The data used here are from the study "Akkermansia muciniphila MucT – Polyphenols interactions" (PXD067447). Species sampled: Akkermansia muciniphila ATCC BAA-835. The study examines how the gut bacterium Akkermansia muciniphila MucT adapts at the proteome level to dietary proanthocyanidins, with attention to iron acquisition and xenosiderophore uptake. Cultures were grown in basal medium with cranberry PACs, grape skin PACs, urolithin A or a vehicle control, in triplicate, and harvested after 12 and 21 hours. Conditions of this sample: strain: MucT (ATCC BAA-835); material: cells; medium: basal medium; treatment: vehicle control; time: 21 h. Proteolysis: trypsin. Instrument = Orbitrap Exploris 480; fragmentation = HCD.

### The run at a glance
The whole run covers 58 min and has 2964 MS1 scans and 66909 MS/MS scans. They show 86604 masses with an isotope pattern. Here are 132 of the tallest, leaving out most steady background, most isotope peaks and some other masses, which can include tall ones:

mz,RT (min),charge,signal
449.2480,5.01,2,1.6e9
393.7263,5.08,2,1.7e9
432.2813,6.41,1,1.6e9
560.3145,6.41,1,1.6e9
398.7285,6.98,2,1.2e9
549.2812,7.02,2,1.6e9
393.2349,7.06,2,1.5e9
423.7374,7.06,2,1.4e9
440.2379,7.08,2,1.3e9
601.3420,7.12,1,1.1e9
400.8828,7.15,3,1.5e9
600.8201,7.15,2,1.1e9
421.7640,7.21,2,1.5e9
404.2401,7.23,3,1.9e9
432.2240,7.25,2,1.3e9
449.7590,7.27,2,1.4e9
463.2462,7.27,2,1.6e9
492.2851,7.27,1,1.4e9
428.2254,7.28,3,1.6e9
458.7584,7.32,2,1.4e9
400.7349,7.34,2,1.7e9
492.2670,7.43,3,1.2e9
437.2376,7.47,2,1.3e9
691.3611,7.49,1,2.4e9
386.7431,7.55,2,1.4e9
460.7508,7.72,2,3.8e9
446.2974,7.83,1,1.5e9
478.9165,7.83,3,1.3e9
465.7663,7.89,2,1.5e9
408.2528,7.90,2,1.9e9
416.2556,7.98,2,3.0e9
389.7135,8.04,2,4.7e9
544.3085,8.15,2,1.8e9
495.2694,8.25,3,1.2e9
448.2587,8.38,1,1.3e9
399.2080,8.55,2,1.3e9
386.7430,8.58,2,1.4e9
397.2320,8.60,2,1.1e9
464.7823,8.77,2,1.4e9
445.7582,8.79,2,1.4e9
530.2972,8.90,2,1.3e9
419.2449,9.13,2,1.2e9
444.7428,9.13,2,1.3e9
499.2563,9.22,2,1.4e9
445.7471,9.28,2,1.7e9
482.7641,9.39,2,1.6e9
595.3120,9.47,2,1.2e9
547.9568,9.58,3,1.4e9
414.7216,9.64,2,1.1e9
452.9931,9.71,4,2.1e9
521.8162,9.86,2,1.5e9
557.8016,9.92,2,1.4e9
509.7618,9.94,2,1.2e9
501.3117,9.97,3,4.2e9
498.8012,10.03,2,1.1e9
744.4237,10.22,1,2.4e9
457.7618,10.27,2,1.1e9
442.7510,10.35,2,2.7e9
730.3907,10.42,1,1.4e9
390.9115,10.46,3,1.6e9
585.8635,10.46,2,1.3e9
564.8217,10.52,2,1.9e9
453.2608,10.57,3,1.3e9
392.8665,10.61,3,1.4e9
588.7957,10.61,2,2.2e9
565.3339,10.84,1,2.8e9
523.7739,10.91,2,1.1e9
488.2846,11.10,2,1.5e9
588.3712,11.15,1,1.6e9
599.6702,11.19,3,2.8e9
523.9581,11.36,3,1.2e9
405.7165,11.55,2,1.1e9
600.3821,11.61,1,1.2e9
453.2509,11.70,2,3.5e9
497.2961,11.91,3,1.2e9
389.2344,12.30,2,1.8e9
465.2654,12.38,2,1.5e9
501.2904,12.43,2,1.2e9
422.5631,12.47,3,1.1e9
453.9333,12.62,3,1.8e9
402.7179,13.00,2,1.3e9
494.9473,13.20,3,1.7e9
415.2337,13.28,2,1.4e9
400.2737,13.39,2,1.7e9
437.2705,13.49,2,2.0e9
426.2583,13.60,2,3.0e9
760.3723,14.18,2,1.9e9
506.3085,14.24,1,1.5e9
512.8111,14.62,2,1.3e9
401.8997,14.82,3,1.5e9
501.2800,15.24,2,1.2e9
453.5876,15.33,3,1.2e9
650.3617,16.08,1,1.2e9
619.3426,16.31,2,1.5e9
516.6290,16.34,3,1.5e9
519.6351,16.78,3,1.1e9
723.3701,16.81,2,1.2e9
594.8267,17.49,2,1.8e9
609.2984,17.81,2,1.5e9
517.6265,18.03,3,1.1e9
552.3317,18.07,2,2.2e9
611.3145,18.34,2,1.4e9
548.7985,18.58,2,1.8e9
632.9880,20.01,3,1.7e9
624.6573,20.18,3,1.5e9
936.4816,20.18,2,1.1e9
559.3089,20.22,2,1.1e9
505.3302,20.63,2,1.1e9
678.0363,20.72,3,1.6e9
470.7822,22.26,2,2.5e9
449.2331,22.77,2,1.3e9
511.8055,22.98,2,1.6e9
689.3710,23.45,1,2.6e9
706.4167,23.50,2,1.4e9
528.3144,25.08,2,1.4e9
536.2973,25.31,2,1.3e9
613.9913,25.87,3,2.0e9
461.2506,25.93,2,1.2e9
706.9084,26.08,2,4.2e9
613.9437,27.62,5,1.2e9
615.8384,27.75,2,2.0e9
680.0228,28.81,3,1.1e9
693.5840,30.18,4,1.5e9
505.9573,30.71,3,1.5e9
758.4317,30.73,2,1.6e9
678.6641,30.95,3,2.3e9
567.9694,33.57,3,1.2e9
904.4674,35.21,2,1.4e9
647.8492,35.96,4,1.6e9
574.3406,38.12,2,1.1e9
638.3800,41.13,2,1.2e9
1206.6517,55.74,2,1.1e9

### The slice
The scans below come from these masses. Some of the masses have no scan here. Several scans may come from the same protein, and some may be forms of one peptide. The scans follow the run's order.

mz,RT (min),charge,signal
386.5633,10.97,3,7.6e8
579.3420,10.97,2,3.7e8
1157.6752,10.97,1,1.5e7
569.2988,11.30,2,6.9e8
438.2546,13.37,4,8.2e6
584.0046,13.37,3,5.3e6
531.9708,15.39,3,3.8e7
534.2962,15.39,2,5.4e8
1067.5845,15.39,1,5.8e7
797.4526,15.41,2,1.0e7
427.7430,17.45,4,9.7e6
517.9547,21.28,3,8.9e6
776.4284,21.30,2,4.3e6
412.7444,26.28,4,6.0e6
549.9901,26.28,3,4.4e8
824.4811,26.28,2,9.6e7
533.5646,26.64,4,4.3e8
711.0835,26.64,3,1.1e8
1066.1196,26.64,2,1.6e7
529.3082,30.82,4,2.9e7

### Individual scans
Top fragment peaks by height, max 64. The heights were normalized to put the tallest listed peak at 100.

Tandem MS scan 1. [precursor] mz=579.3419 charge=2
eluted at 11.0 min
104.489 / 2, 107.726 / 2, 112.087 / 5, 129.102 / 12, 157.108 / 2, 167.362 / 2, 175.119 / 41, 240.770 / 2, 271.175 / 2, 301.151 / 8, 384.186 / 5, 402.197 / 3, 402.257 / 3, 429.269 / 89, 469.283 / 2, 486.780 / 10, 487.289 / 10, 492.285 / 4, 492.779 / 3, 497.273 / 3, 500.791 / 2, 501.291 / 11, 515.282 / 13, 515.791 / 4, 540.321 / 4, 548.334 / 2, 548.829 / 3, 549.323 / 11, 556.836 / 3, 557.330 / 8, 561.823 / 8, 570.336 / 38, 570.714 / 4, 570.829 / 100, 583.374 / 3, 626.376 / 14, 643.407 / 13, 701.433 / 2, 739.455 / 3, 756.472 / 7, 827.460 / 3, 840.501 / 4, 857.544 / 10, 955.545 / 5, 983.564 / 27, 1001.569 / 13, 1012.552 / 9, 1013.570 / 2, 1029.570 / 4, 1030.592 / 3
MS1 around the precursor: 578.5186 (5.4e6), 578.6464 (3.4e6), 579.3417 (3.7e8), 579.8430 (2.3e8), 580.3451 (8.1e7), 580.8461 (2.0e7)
Shortlist:
#1 KGDTLGAIARR	confident, 99%
From: Peptidoglycan-binding LysM (Amuc_0821, B2UQB9)
Labelled peaks: R-NH3 immonium at 112.087, y1-H2O at 157.108, y1 at 175.119, b3 at 301.151, b4-H2O at 384.186, b4 at 402.197, y3 at 402.257, y8++ at 429.269, y9++ at 486.780, a5 at 487.289, b10++ at 492.285, b5-H2O at 497.273, b5 at 515.282, parent-H2O++ at 570.336, parent-NH3++ at 570.829, y6-NH3 at 626.376, y7-NH3 at 739.455, b9 at 827.460, y8-NH3 at 840.501, b10 at 983.564, y10-NH3 at 1012.552, y10 at 1029.570

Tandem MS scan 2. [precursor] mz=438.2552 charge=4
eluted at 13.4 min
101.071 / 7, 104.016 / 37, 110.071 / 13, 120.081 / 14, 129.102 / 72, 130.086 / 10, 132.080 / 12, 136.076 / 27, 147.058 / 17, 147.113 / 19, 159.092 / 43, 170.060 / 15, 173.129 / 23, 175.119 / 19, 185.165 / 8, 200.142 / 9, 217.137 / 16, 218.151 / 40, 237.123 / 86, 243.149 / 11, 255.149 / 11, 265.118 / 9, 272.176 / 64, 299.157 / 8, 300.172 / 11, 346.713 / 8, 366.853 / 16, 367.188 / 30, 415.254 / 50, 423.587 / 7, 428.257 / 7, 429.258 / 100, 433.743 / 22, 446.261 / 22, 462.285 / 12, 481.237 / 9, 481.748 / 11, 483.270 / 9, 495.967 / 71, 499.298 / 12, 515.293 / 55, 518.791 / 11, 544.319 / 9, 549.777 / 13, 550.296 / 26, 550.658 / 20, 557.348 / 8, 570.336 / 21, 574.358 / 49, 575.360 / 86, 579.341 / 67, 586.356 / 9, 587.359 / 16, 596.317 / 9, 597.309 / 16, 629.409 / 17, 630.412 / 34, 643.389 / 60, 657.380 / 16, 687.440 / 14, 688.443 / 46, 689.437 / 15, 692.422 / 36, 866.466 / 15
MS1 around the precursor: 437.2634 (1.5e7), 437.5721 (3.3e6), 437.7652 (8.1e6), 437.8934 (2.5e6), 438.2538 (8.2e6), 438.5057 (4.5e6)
Shortlist:
#1 TYTVKKGDTLGAIARR	probable, 90%
From: Peptidoglycan-binding LysM (Amuc_0821, B2UQB9)
Labelled peaks: Y immonium at 136.076, y1 at 175.119, a2 at 237.123, b2 at 265.118, y12+++ at 429.258, y13+++ at 462.285, y14+++ at 495.967, y10++ at 515.293, y11-H2O++ at 570.336, y11++ at 579.341

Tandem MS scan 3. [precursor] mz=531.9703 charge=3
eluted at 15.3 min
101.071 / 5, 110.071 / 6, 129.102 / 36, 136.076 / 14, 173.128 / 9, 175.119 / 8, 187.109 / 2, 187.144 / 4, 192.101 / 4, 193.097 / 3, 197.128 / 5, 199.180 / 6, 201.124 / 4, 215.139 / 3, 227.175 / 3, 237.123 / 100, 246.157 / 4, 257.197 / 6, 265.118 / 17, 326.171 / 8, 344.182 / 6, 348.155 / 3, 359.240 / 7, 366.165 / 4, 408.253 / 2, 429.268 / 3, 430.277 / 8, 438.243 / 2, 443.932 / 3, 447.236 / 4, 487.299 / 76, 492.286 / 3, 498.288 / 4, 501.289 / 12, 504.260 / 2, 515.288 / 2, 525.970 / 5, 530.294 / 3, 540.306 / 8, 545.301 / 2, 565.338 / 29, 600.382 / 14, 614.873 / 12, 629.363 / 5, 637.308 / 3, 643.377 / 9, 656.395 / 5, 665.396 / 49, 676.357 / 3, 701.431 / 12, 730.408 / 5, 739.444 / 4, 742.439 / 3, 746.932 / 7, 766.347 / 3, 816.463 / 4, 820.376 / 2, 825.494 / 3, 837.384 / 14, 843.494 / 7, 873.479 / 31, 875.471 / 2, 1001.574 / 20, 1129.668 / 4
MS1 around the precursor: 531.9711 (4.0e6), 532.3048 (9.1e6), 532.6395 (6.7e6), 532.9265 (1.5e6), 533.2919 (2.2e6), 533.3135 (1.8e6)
Against scan 2, the neutral mass is about 156.10 Da lighter. Shared peaks include scan 2's b2 and y1. Shifted by that mass, divided by the ion's charge: that scan's y11++ to 501.289 (y10++ here), y14+++ to 443.932 (y13+++ here).
Shortlist:
#1 TYTVKKGDTLGAIAR	confident, 99%
From: Peptidoglycan-binding LysM (Amuc_0821, B2UQB9)
Labelled peaks: Y immonium at 136.076, internal TV-CO at 173.128, y1 at 175.119, internal TL-CO at 187.144, internal TL-H2O at 197.128, internal TV at 201.124, internal TL at 215.139, a2 at 237.123, y2 at 246.157, internal KK at 257.197, b2 at 265.118, b3-H2O at 348.155, y3 at 359.240, b3 at 366.165, y4 at 430.277, y13+++ at 443.932, b8++ at 447.236, y5 at 487.299, y10-H2O++ at 492.286, y14+++ at 498.288, y10++ at 501.289, parent-H2O+++ at 525.970, b10-H2O++ at 545.301, y11++ at 565.338, y6 at 600.382, y12++ at 614.873, y13-H2O++ at 656.395, y13++ at 665.396, y7 at 701.431, y14++ at 746.932, y8 at 816.463, y9 at 873.479, y10 at 1001.574, y11 at 1129.668

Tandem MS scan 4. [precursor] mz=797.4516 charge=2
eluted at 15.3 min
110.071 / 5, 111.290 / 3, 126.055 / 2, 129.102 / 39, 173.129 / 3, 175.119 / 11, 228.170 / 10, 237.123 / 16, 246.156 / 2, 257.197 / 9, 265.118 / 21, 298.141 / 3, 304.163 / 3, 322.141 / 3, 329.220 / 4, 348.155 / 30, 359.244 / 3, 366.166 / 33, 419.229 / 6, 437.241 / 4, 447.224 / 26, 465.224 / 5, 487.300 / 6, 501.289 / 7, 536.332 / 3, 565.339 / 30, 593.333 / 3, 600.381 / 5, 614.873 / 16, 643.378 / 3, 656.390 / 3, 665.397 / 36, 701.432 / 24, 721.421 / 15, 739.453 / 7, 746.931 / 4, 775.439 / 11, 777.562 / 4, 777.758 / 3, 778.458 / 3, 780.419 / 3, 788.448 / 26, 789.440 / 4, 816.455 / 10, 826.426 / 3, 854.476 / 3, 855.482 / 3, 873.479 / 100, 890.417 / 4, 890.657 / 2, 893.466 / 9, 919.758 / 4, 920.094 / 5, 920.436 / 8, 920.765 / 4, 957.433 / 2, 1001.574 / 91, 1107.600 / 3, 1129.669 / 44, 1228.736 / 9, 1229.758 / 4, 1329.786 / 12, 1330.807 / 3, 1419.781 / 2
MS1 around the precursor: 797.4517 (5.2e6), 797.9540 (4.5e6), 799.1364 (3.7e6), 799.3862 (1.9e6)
The same neutral mass as scan 3, at another charge and at about the same time. The peaks in common include that scan's y9, y10, y10++, y11, y11++, y12++, y13++ and y14++.
Shortlist:
#1 TYTVKKGDTLGAIAR	confident, 99%
From: Peptidoglycan-binding LysM (Amuc_0821, B2UQB9)
Labelled peaks: y1 at 175.119, internal VK at 228.170, a2 at 237.123, y2 at 246.156, internal KK at 257.197, b2 at 265.118, internal TVK at 329.220, b3-H2O at 348.155, y3 at 359.244, b3 at 366.166, y9++ at 437.241, b4-H2O at 447.224, y5 at 487.300, y10++ at 501.289, y11++ at 565.339, b5 at 593.333, y6 at 600.381, y12++ at 614.873, y13-H2O++ at 656.390, y13++ at 665.397, y7 at 701.432, b6 at 721.421, y14++ at 746.931, parent-H2O++ at 788.448, y8 at 816.455, y9 at 873.479, b8 at 893.466, y10 at 1001.574, b10 at 1107.600, y11 at 1129.669, y12 at 1228.736, y13 at 1329.786, b14 at 1419.781

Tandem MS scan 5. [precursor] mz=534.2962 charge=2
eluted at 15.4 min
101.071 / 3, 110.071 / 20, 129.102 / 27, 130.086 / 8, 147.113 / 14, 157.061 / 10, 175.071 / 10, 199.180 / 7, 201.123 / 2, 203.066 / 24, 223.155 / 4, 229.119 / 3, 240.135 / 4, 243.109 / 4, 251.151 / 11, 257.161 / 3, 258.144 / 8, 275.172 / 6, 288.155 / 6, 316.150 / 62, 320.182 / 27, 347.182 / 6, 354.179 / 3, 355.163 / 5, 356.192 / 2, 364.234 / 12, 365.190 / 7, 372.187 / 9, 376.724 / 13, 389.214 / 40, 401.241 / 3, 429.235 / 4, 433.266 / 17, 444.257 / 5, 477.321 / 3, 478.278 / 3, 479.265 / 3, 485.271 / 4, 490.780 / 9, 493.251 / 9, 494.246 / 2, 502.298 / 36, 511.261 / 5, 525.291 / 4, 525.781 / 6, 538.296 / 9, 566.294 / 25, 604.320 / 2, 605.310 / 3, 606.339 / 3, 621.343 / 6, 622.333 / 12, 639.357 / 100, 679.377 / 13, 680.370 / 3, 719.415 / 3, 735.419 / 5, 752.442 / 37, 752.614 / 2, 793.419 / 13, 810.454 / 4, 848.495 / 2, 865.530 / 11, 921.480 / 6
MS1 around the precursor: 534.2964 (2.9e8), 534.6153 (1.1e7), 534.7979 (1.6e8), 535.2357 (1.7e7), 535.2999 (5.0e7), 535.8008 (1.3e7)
Shortlist:
#1 SDLIHINQK	confident, 99%
From: Peptidoglycan-binding LysM (Amuc_0821, B2UQB9)
Labelled peaks: Q immonium at 101.071, H immonium at 110.071, y1-H2O at 129.102, y1-NH3 at 130.086, y1 at 147.113, a2 at 175.071, internal DL-CO at 201.123, b2 at 203.066, internal IH-CO at 223.155, internal DL at 229.119, internal NQ at 243.109, internal IH at 251.151, y2-H2O at 257.161, y2-NH3 at 258.144, y2 at 275.172, a3 at 288.155, b3 at 316.150, y5++ at 320.182, internal INQ at 356.192, internal LIH at 364.234, y3-NH3 at 372.187, y6++ at 376.724, y3 at 389.214, a4 at 401.241, b4 at 429.235, y7++ at 433.266, internal LIHI at 477.321, internal IHIN at 478.278, y4-NH3 at 485.271, y8++ at 490.780, internal HINQ at 493.251, y4 at 502.298, parent-H2O++ at 525.291, parent-NH3++ at 525.781, a5 at 538.296, b5 at 566.294, y5-NH3 at 622.333, y5 at 639.357, b6 at 679.377, y6-NH3 at 735.419, y6 at 752.442, b7 at 793.419, y7-NH3 at 848.495, y7 at 865.530, b8 at 921.480

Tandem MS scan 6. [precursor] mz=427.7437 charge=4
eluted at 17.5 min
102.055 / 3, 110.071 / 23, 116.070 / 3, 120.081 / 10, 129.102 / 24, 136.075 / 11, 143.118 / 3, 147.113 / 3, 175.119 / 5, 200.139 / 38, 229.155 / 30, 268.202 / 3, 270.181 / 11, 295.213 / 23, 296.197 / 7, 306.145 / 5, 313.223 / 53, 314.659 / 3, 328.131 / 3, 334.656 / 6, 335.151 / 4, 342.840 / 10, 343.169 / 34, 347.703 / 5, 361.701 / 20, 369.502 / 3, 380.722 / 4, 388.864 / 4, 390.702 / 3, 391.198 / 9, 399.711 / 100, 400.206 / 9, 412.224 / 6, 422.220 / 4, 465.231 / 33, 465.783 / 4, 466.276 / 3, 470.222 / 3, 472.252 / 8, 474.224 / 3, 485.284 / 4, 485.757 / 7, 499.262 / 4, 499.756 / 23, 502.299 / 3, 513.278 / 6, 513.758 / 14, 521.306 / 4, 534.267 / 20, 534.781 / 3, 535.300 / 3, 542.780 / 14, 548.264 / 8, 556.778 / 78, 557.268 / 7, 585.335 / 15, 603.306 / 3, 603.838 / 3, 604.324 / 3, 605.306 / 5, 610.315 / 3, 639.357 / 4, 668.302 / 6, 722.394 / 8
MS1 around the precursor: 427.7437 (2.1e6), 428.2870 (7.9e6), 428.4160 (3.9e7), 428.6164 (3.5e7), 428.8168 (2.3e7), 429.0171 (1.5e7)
Shortlist:
#1 RAN[Deamidated]GLKSDLIHINQK	possible, 40%
From: Peptidoglycan-binding LysM (Amuc_0821, B2UQB9), if the peptide is right
Labelled peaks: H immonium at 110.071, y1-H2O at 129.102, y1 at 147.113, b3 at 343.169, b8++ at 422.220, a5 at 485.284, y4 at 502.299, b5 at 513.278, b10++ at 535.300, b11++ at 603.838, y5 at 639.357

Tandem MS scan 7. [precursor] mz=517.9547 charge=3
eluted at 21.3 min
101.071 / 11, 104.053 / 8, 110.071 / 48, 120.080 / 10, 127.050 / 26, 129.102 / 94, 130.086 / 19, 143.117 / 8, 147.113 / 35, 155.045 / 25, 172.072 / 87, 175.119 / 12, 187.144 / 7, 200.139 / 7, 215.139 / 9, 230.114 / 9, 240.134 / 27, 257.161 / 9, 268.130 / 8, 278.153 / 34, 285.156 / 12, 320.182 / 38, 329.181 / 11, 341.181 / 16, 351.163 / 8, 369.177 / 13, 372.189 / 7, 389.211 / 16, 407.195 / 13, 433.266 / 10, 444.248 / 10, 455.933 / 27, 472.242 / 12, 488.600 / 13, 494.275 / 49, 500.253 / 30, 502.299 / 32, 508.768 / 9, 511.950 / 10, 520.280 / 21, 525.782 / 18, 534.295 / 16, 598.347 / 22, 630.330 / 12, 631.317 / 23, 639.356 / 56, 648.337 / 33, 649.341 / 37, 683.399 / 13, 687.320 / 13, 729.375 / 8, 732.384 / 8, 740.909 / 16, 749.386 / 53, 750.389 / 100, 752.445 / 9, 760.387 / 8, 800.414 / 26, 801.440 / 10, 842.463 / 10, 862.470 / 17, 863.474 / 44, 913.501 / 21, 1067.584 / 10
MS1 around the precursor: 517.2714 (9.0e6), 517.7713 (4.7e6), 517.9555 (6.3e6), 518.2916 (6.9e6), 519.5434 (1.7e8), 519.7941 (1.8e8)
Relative to scan 5, this peptide measures about 484.26 Da heavier. The peaks in common include scan 5's y1, y3, y4, y5, y5++, y6 and y7++. Shifted by that mass: that scan's b3 to 800.414 (b8 here), b4 to 913.501 (b9 here).
Shortlist:
#1 AN[Deamidated]GLKSDLIHINQK	confident, 99%
From: Peptidoglycan-binding LysM (Amuc_0821, B2UQB9)
Labelled peaks: Q immonium at 101.071, H immonium at 110.071, y1-H2O at 129.102, y1-NH3 at 130.086, y1 at 147.113, y2-H2O at 257.161, y5++ at 320.182, y3-NH3 at 372.189, y3 at 389.211, y7++ at 433.266, internal LKSD at 444.248, y12+++ at 455.933, y13+++ at 494.275, y4 at 502.299, parent-H2O+++ at 511.950, b10++ at 525.782, y9++ at 534.295, y10++ at 598.347, y5 at 639.356, y12++ at 683.399, y13++ at 740.909, y6 at 752.445, b8 at 800.414, b9 at 913.501, y9 at 1067.584

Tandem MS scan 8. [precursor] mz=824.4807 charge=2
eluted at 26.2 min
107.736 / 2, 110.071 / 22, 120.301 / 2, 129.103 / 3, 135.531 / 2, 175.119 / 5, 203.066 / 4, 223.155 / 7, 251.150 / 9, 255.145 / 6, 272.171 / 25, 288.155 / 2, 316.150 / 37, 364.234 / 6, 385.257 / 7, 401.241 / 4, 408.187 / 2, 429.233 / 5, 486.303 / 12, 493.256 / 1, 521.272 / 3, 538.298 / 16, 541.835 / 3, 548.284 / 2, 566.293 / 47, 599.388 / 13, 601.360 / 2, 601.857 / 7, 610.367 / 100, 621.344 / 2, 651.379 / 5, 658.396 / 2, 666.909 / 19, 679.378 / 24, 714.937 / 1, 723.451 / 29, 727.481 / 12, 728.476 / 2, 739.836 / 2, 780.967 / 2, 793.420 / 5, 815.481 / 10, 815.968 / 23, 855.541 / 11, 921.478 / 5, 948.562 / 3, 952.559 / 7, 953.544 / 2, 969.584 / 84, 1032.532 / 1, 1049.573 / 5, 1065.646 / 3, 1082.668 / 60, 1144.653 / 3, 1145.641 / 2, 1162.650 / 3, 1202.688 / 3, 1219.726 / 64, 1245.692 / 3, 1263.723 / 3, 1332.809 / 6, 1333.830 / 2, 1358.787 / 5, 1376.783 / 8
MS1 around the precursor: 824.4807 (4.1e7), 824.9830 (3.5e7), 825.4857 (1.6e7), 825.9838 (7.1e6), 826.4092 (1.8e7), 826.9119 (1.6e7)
Compared with scan 5, this peptide measures about 580.37 Da heavier. Recurring here: that scan's b2, b3, b4, b5, b6, b7 and b8. Shifted by that mass: that scan's y1 to 727.481 (y6 here), y2 to 855.541 (y7 here), y3 to 969.584 (y8 here), y4 to 1082.668 (y9 here), y5 to 1219.726 (y10 here).
Shortlist:
#1 SDLIHINQKLTIPR	confident, 99%
From: Peptidoglycan-binding LysM (Amuc_0821, B2UQB9)
Labelled peaks: H immonium at 110.071, y1 at 175.119, b2 at 203.066, internal IH-CO at 223.155, internal IH at 251.150, y2-NH3 at 255.145, y2 at 272.171, a3 at 288.155, b3 at 316.150, internal LIH at 364.234, y3 at 385.257, a4 at 401.241, b4 at 429.233, y4 at 486.303, a5 at 538.298, y9++ at 541.835, b5-H2O at 548.284, b5 at 566.293, y5 at 599.388, y10-H2O++ at 601.360, y10-NH3++ at 601.857, y10++ at 610.367, a6 at 651.379, y11-NH3++ at 658.396, y11++ at 666.909, b6 at 679.378, y12-NH3++ at 714.937, y12++ at 723.451, y6 at 727.481, y13++ at 780.967, b7 at 793.420, parent-H2O++ at 815.481, parent-NH3++ at 815.968, y7 at 855.541, b8 at 921.478, y8-NH3 at 952.559, y8 at 969.584, b9 at 1049.573, y9-NH3 at 1065.646, y9 at 1082.668, b10-H2O at 1144.653, b10-NH3 at 1145.641, b10 at 1162.650, y10 at 1219.726, b11-H2O at 1245.692, y11 at 1332.809, b12-H2O at 1358.787, b12 at 1376.783

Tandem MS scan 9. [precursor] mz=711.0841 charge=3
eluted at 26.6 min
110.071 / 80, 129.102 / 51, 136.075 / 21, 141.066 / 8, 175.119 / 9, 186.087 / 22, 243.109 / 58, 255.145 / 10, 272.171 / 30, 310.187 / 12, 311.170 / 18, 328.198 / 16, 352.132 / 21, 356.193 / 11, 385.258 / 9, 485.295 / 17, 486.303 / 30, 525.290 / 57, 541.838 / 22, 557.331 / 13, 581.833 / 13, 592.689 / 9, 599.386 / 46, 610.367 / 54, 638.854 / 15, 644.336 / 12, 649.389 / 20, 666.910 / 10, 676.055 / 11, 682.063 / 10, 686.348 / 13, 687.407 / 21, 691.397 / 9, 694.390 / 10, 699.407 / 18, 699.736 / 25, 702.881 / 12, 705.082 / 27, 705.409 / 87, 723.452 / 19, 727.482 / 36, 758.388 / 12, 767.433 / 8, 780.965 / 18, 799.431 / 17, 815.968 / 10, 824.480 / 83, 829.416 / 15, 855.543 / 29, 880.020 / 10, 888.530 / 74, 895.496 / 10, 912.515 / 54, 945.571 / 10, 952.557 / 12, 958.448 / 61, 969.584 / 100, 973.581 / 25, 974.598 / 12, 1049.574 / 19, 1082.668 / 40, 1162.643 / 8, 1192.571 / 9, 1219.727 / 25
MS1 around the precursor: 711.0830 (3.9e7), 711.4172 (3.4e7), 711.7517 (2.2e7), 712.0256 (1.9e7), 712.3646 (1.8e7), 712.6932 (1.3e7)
Against scan 8, the neutral mass is about 483.28 Da heavier. Shared peaks include scan 8's y8, y9, y9++, y10, y10++, y11++, y12++ and y13++. Shifted by that mass: scan 8's b2 to 686.348 (b7 here), b3 to 799.431 (b8 here), b4 to 912.515 (b9 here), b5 to 1049.574 (b10 here).
Shortlist:
#1 ANGLKSDLIHINQKLTIPR	confident, 99%
From: Peptidoglycan-binding LysM (Amuc_0821, B2UQB9)
Labelled peaks: H immonium at 110.071, y1 at 175.119, b2 at 186.087, b3 at 243.109, y2-NH3 at 255.145, y2 at 272.171, a4 at 328.198, b4 at 356.193, y3 at 385.258, y8++ at 485.295, y4 at 486.303, b10++ at 525.290, y9++ at 541.838, b11++ at 581.833, y5 at 599.386, y10++ at 610.367, b12++ at 638.854, y17+++ at 649.389, y11++ at 666.910, b7 at 686.348, y18+++ at 687.407, b13++ at 702.881, parent-H2O+++ at 705.082, parent-NH3+++ at 705.409, y12++ at 723.452, y6 at 727.482, y13++ at 780.965, b8 at 799.431, y14-NH3++ at 815.968, y14++ at 824.480, y7 at 855.543, y15-NH3++ at 880.020, y15++ at 888.530, b9-NH3 at 895.496, b9 at 912.515, y8-NH3 at 952.557, y8 at 969.584, y17++ at 973.581, b10 at 1049.574, y9 at 1082.668, y10 at 1219.727

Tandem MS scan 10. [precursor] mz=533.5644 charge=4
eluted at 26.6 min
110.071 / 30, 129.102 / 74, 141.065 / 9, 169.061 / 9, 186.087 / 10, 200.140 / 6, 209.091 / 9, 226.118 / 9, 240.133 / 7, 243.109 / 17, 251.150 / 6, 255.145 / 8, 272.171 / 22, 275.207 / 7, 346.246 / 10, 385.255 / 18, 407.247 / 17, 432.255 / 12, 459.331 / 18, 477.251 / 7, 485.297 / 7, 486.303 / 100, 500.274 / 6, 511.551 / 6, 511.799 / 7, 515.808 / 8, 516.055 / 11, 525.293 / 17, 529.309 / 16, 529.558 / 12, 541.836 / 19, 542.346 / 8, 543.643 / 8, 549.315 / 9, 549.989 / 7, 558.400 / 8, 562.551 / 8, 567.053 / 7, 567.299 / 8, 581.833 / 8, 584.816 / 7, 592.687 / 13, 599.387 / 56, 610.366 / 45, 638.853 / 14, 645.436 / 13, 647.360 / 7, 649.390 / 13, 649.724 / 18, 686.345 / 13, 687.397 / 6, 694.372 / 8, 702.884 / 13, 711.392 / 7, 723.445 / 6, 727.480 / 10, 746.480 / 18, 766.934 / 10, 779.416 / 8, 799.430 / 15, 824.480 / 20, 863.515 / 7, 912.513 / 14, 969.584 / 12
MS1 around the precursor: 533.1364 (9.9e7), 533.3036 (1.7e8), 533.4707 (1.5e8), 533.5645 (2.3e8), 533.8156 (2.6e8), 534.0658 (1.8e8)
The same neutral mass as scan 9, at another charge and at about the same time. The peaks in common include that scan's y8, y8++, y9++, y10++, y12++, y14++, y17+++ and y18+++.
Shortlist:
#1 ANGLKSDLIHINQKLTIPR	confident, 99%
From: Peptidoglycan-binding LysM (Amuc_0821, B2UQB9)
Labelled peaks: H immonium at 110.071, b2-NH3 at 169.061, b2 at 186.087, b3 at 243.109, internal IH at 251.150, y2-NH3 at 255.145, y2 at 272.171, y3 at 385.255, y10+++ at 407.247, y8++ at 485.297, y4 at 486.303, y18++++ at 515.808, y18++++ iso1 at 516.055, b10++ at 525.293, parent-NH3++++ at 529.309, parent-NH3++++ iso1 at 529.558, y9++ at 541.836, b15+++ at 549.315, y14+++ at 549.989, b11++ at 581.833, y15+++ at 592.687, y5 at 599.387, y10++ at 610.366, b12++ at 638.853, y17+++ at 649.390, y17+++ iso1 at 649.724, b7 at 686.345, y18+++ at 687.397, b13-NH3++ at 694.372, b13++ at 702.884, y12++ at 723.445, y6 at 727.480, b14++ at 766.934, b8 at 799.430, y14++ at 824.480, b9 at 912.513, y8 at 969.584

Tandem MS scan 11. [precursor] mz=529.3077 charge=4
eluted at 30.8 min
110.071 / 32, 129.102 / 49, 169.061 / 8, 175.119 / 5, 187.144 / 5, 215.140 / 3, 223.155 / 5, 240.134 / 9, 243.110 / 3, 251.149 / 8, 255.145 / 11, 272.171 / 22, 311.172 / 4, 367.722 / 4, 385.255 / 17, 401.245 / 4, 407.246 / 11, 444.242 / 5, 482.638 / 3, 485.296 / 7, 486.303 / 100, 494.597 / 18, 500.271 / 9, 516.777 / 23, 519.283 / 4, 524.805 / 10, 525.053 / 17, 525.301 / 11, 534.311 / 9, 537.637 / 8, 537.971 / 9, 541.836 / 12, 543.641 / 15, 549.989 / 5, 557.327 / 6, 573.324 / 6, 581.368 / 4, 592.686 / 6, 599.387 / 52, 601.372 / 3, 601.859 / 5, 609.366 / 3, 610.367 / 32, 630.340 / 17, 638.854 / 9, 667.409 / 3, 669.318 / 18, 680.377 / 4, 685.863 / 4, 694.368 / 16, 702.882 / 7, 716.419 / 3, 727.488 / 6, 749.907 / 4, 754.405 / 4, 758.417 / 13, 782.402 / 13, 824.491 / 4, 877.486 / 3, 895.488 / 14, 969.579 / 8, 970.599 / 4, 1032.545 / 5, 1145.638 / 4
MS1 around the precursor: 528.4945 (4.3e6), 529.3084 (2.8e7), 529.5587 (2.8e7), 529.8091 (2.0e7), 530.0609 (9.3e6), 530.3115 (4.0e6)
Relative to scan 10, this peptide measures about 17.03 Da lighter. The peaks in common include that scan's y6, y8, y8++, y9++, y10++, y10+++, y14+++ and y15+++. Shifted by that mass, divided by the ion's charge: that scan's b2 to 169.061, b7 to 669.318, b8 to 782.402, b9 to 895.488, b10++ to 516.777.
Shortlist:
#1 AN[Ammonia-loss]GLKSDLIHINQKLTIPR	likely, 65%
From: Peptidoglycan-binding LysM (Amuc_0821, B2UQB9), if the peptide is right
Labelled peaks: H immonium at 110.071, b2 at 169.061, y1 at 175.119, internal LT-CO at 187.144, internal LT at 215.140, internal IH-CO at 223.155, internal NQ at 243.110, internal IH at 251.149, y2-NH3 at 255.145, y2 at 272.171, y3 at 385.255, y10+++ at 407.246, internal LKSD at 444.242, y12+++ at 482.638, y8++ at 485.296, y4 at 486.303, b10++ at 516.777, parent-H2O++++ at 524.805, parent-NH3++++ at 525.053, parent-NH3++++ iso1 at 525.301, y9++ at 541.836, b15+++ at 543.641, y14+++ at 549.989, b11++ at 573.324, y15+++ at 592.686, y5 at 599.387, y10-NH3++ at 601.859, y10++ at 610.367, b12++ at 630.340, b7 at 669.318, b13-NH3++ at 685.863, b13++ at 694.368, y6 at 727.488, b14-NH3++ at 749.907, a8 at 754.405, b14++ at 758.417, b8 at 782.402, b9-H2O at 877.486, b9 at 895.488, y8 at 969.579, b10 at 1032.545, b11 at 1145.638

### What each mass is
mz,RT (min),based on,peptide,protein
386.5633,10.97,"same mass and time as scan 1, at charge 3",KGDTLGAIARR,Peptidoglycan-binding LysM (B2UQB9)
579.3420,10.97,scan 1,KGDTLGAIARR,Peptidoglycan-binding LysM (B2UQB9)
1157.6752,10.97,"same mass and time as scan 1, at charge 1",KGDTLGAIARR,Peptidoglycan-binding LysM (B2UQB9)
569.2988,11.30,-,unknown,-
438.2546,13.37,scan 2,TYTVKKGDTLGAIARR,Peptidoglycan-binding LysM (B2UQB9)
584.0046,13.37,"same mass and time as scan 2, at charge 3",TYTVKKGDTLGAIARR,Peptidoglycan-binding LysM (B2UQB9)
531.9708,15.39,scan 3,TYTVKKGDTLGAIAR,Peptidoglycan-binding LysM (B2UQB9)
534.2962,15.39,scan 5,SDLIHINQK,Peptidoglycan-binding LysM (B2UQB9)
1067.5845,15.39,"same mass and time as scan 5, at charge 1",SDLIHINQK,Peptidoglycan-binding LysM (B2UQB9)
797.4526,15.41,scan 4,TYTVKKGDTLGAIAR,Peptidoglycan-binding LysM (B2UQB9)
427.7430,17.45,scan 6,RAN[Deamidated]GLKSDLIHINQK (only a guess),"Peptidoglycan-binding LysM (B2UQB9), if the peptide is right"
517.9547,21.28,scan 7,AN[Deamidated]GLKSDLIHINQK,Peptidoglycan-binding LysM (B2UQB9)
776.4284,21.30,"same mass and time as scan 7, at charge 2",AN[Deamidated]GLKSDLIHINQK,Peptidoglycan-binding LysM (B2UQB9)
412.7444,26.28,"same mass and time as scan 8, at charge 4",SDLIHINQKLTIPR,Peptidoglycan-binding LysM (B2UQB9)
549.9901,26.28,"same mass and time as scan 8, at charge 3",SDLIHINQKLTIPR,Peptidoglycan-binding LysM (B2UQB9)
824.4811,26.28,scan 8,SDLIHINQKLTIPR,Peptidoglycan-binding LysM (B2UQB9)
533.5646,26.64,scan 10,ANGLKSDLIHINQKLTIPR,Peptidoglycan-binding LysM (B2UQB9)
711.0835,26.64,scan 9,ANGLKSDLIHINQKLTIPR,Peptidoglycan-binding LysM (B2UQB9)
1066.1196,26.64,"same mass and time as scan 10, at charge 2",ANGLKSDLIHINQKLTIPR,Peptidoglycan-binding LysM (B2UQB9)
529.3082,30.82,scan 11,AN[Ammonia-loss]GLKSDLIHINQKLTIPR (uncertain),"Peptidoglycan-binding LysM (B2UQB9), if the peptide is right"

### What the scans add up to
- Scans 1, 2, 3, 4, 5, 7, 8, 9 and 10: 7 peptides of Peptidoglycan-binding LysM (Amuc_0821, B2UQB9). These scans cover residues 118-133 and 144-162 of its 164 residues. Scans 6 and 11 may belong here too.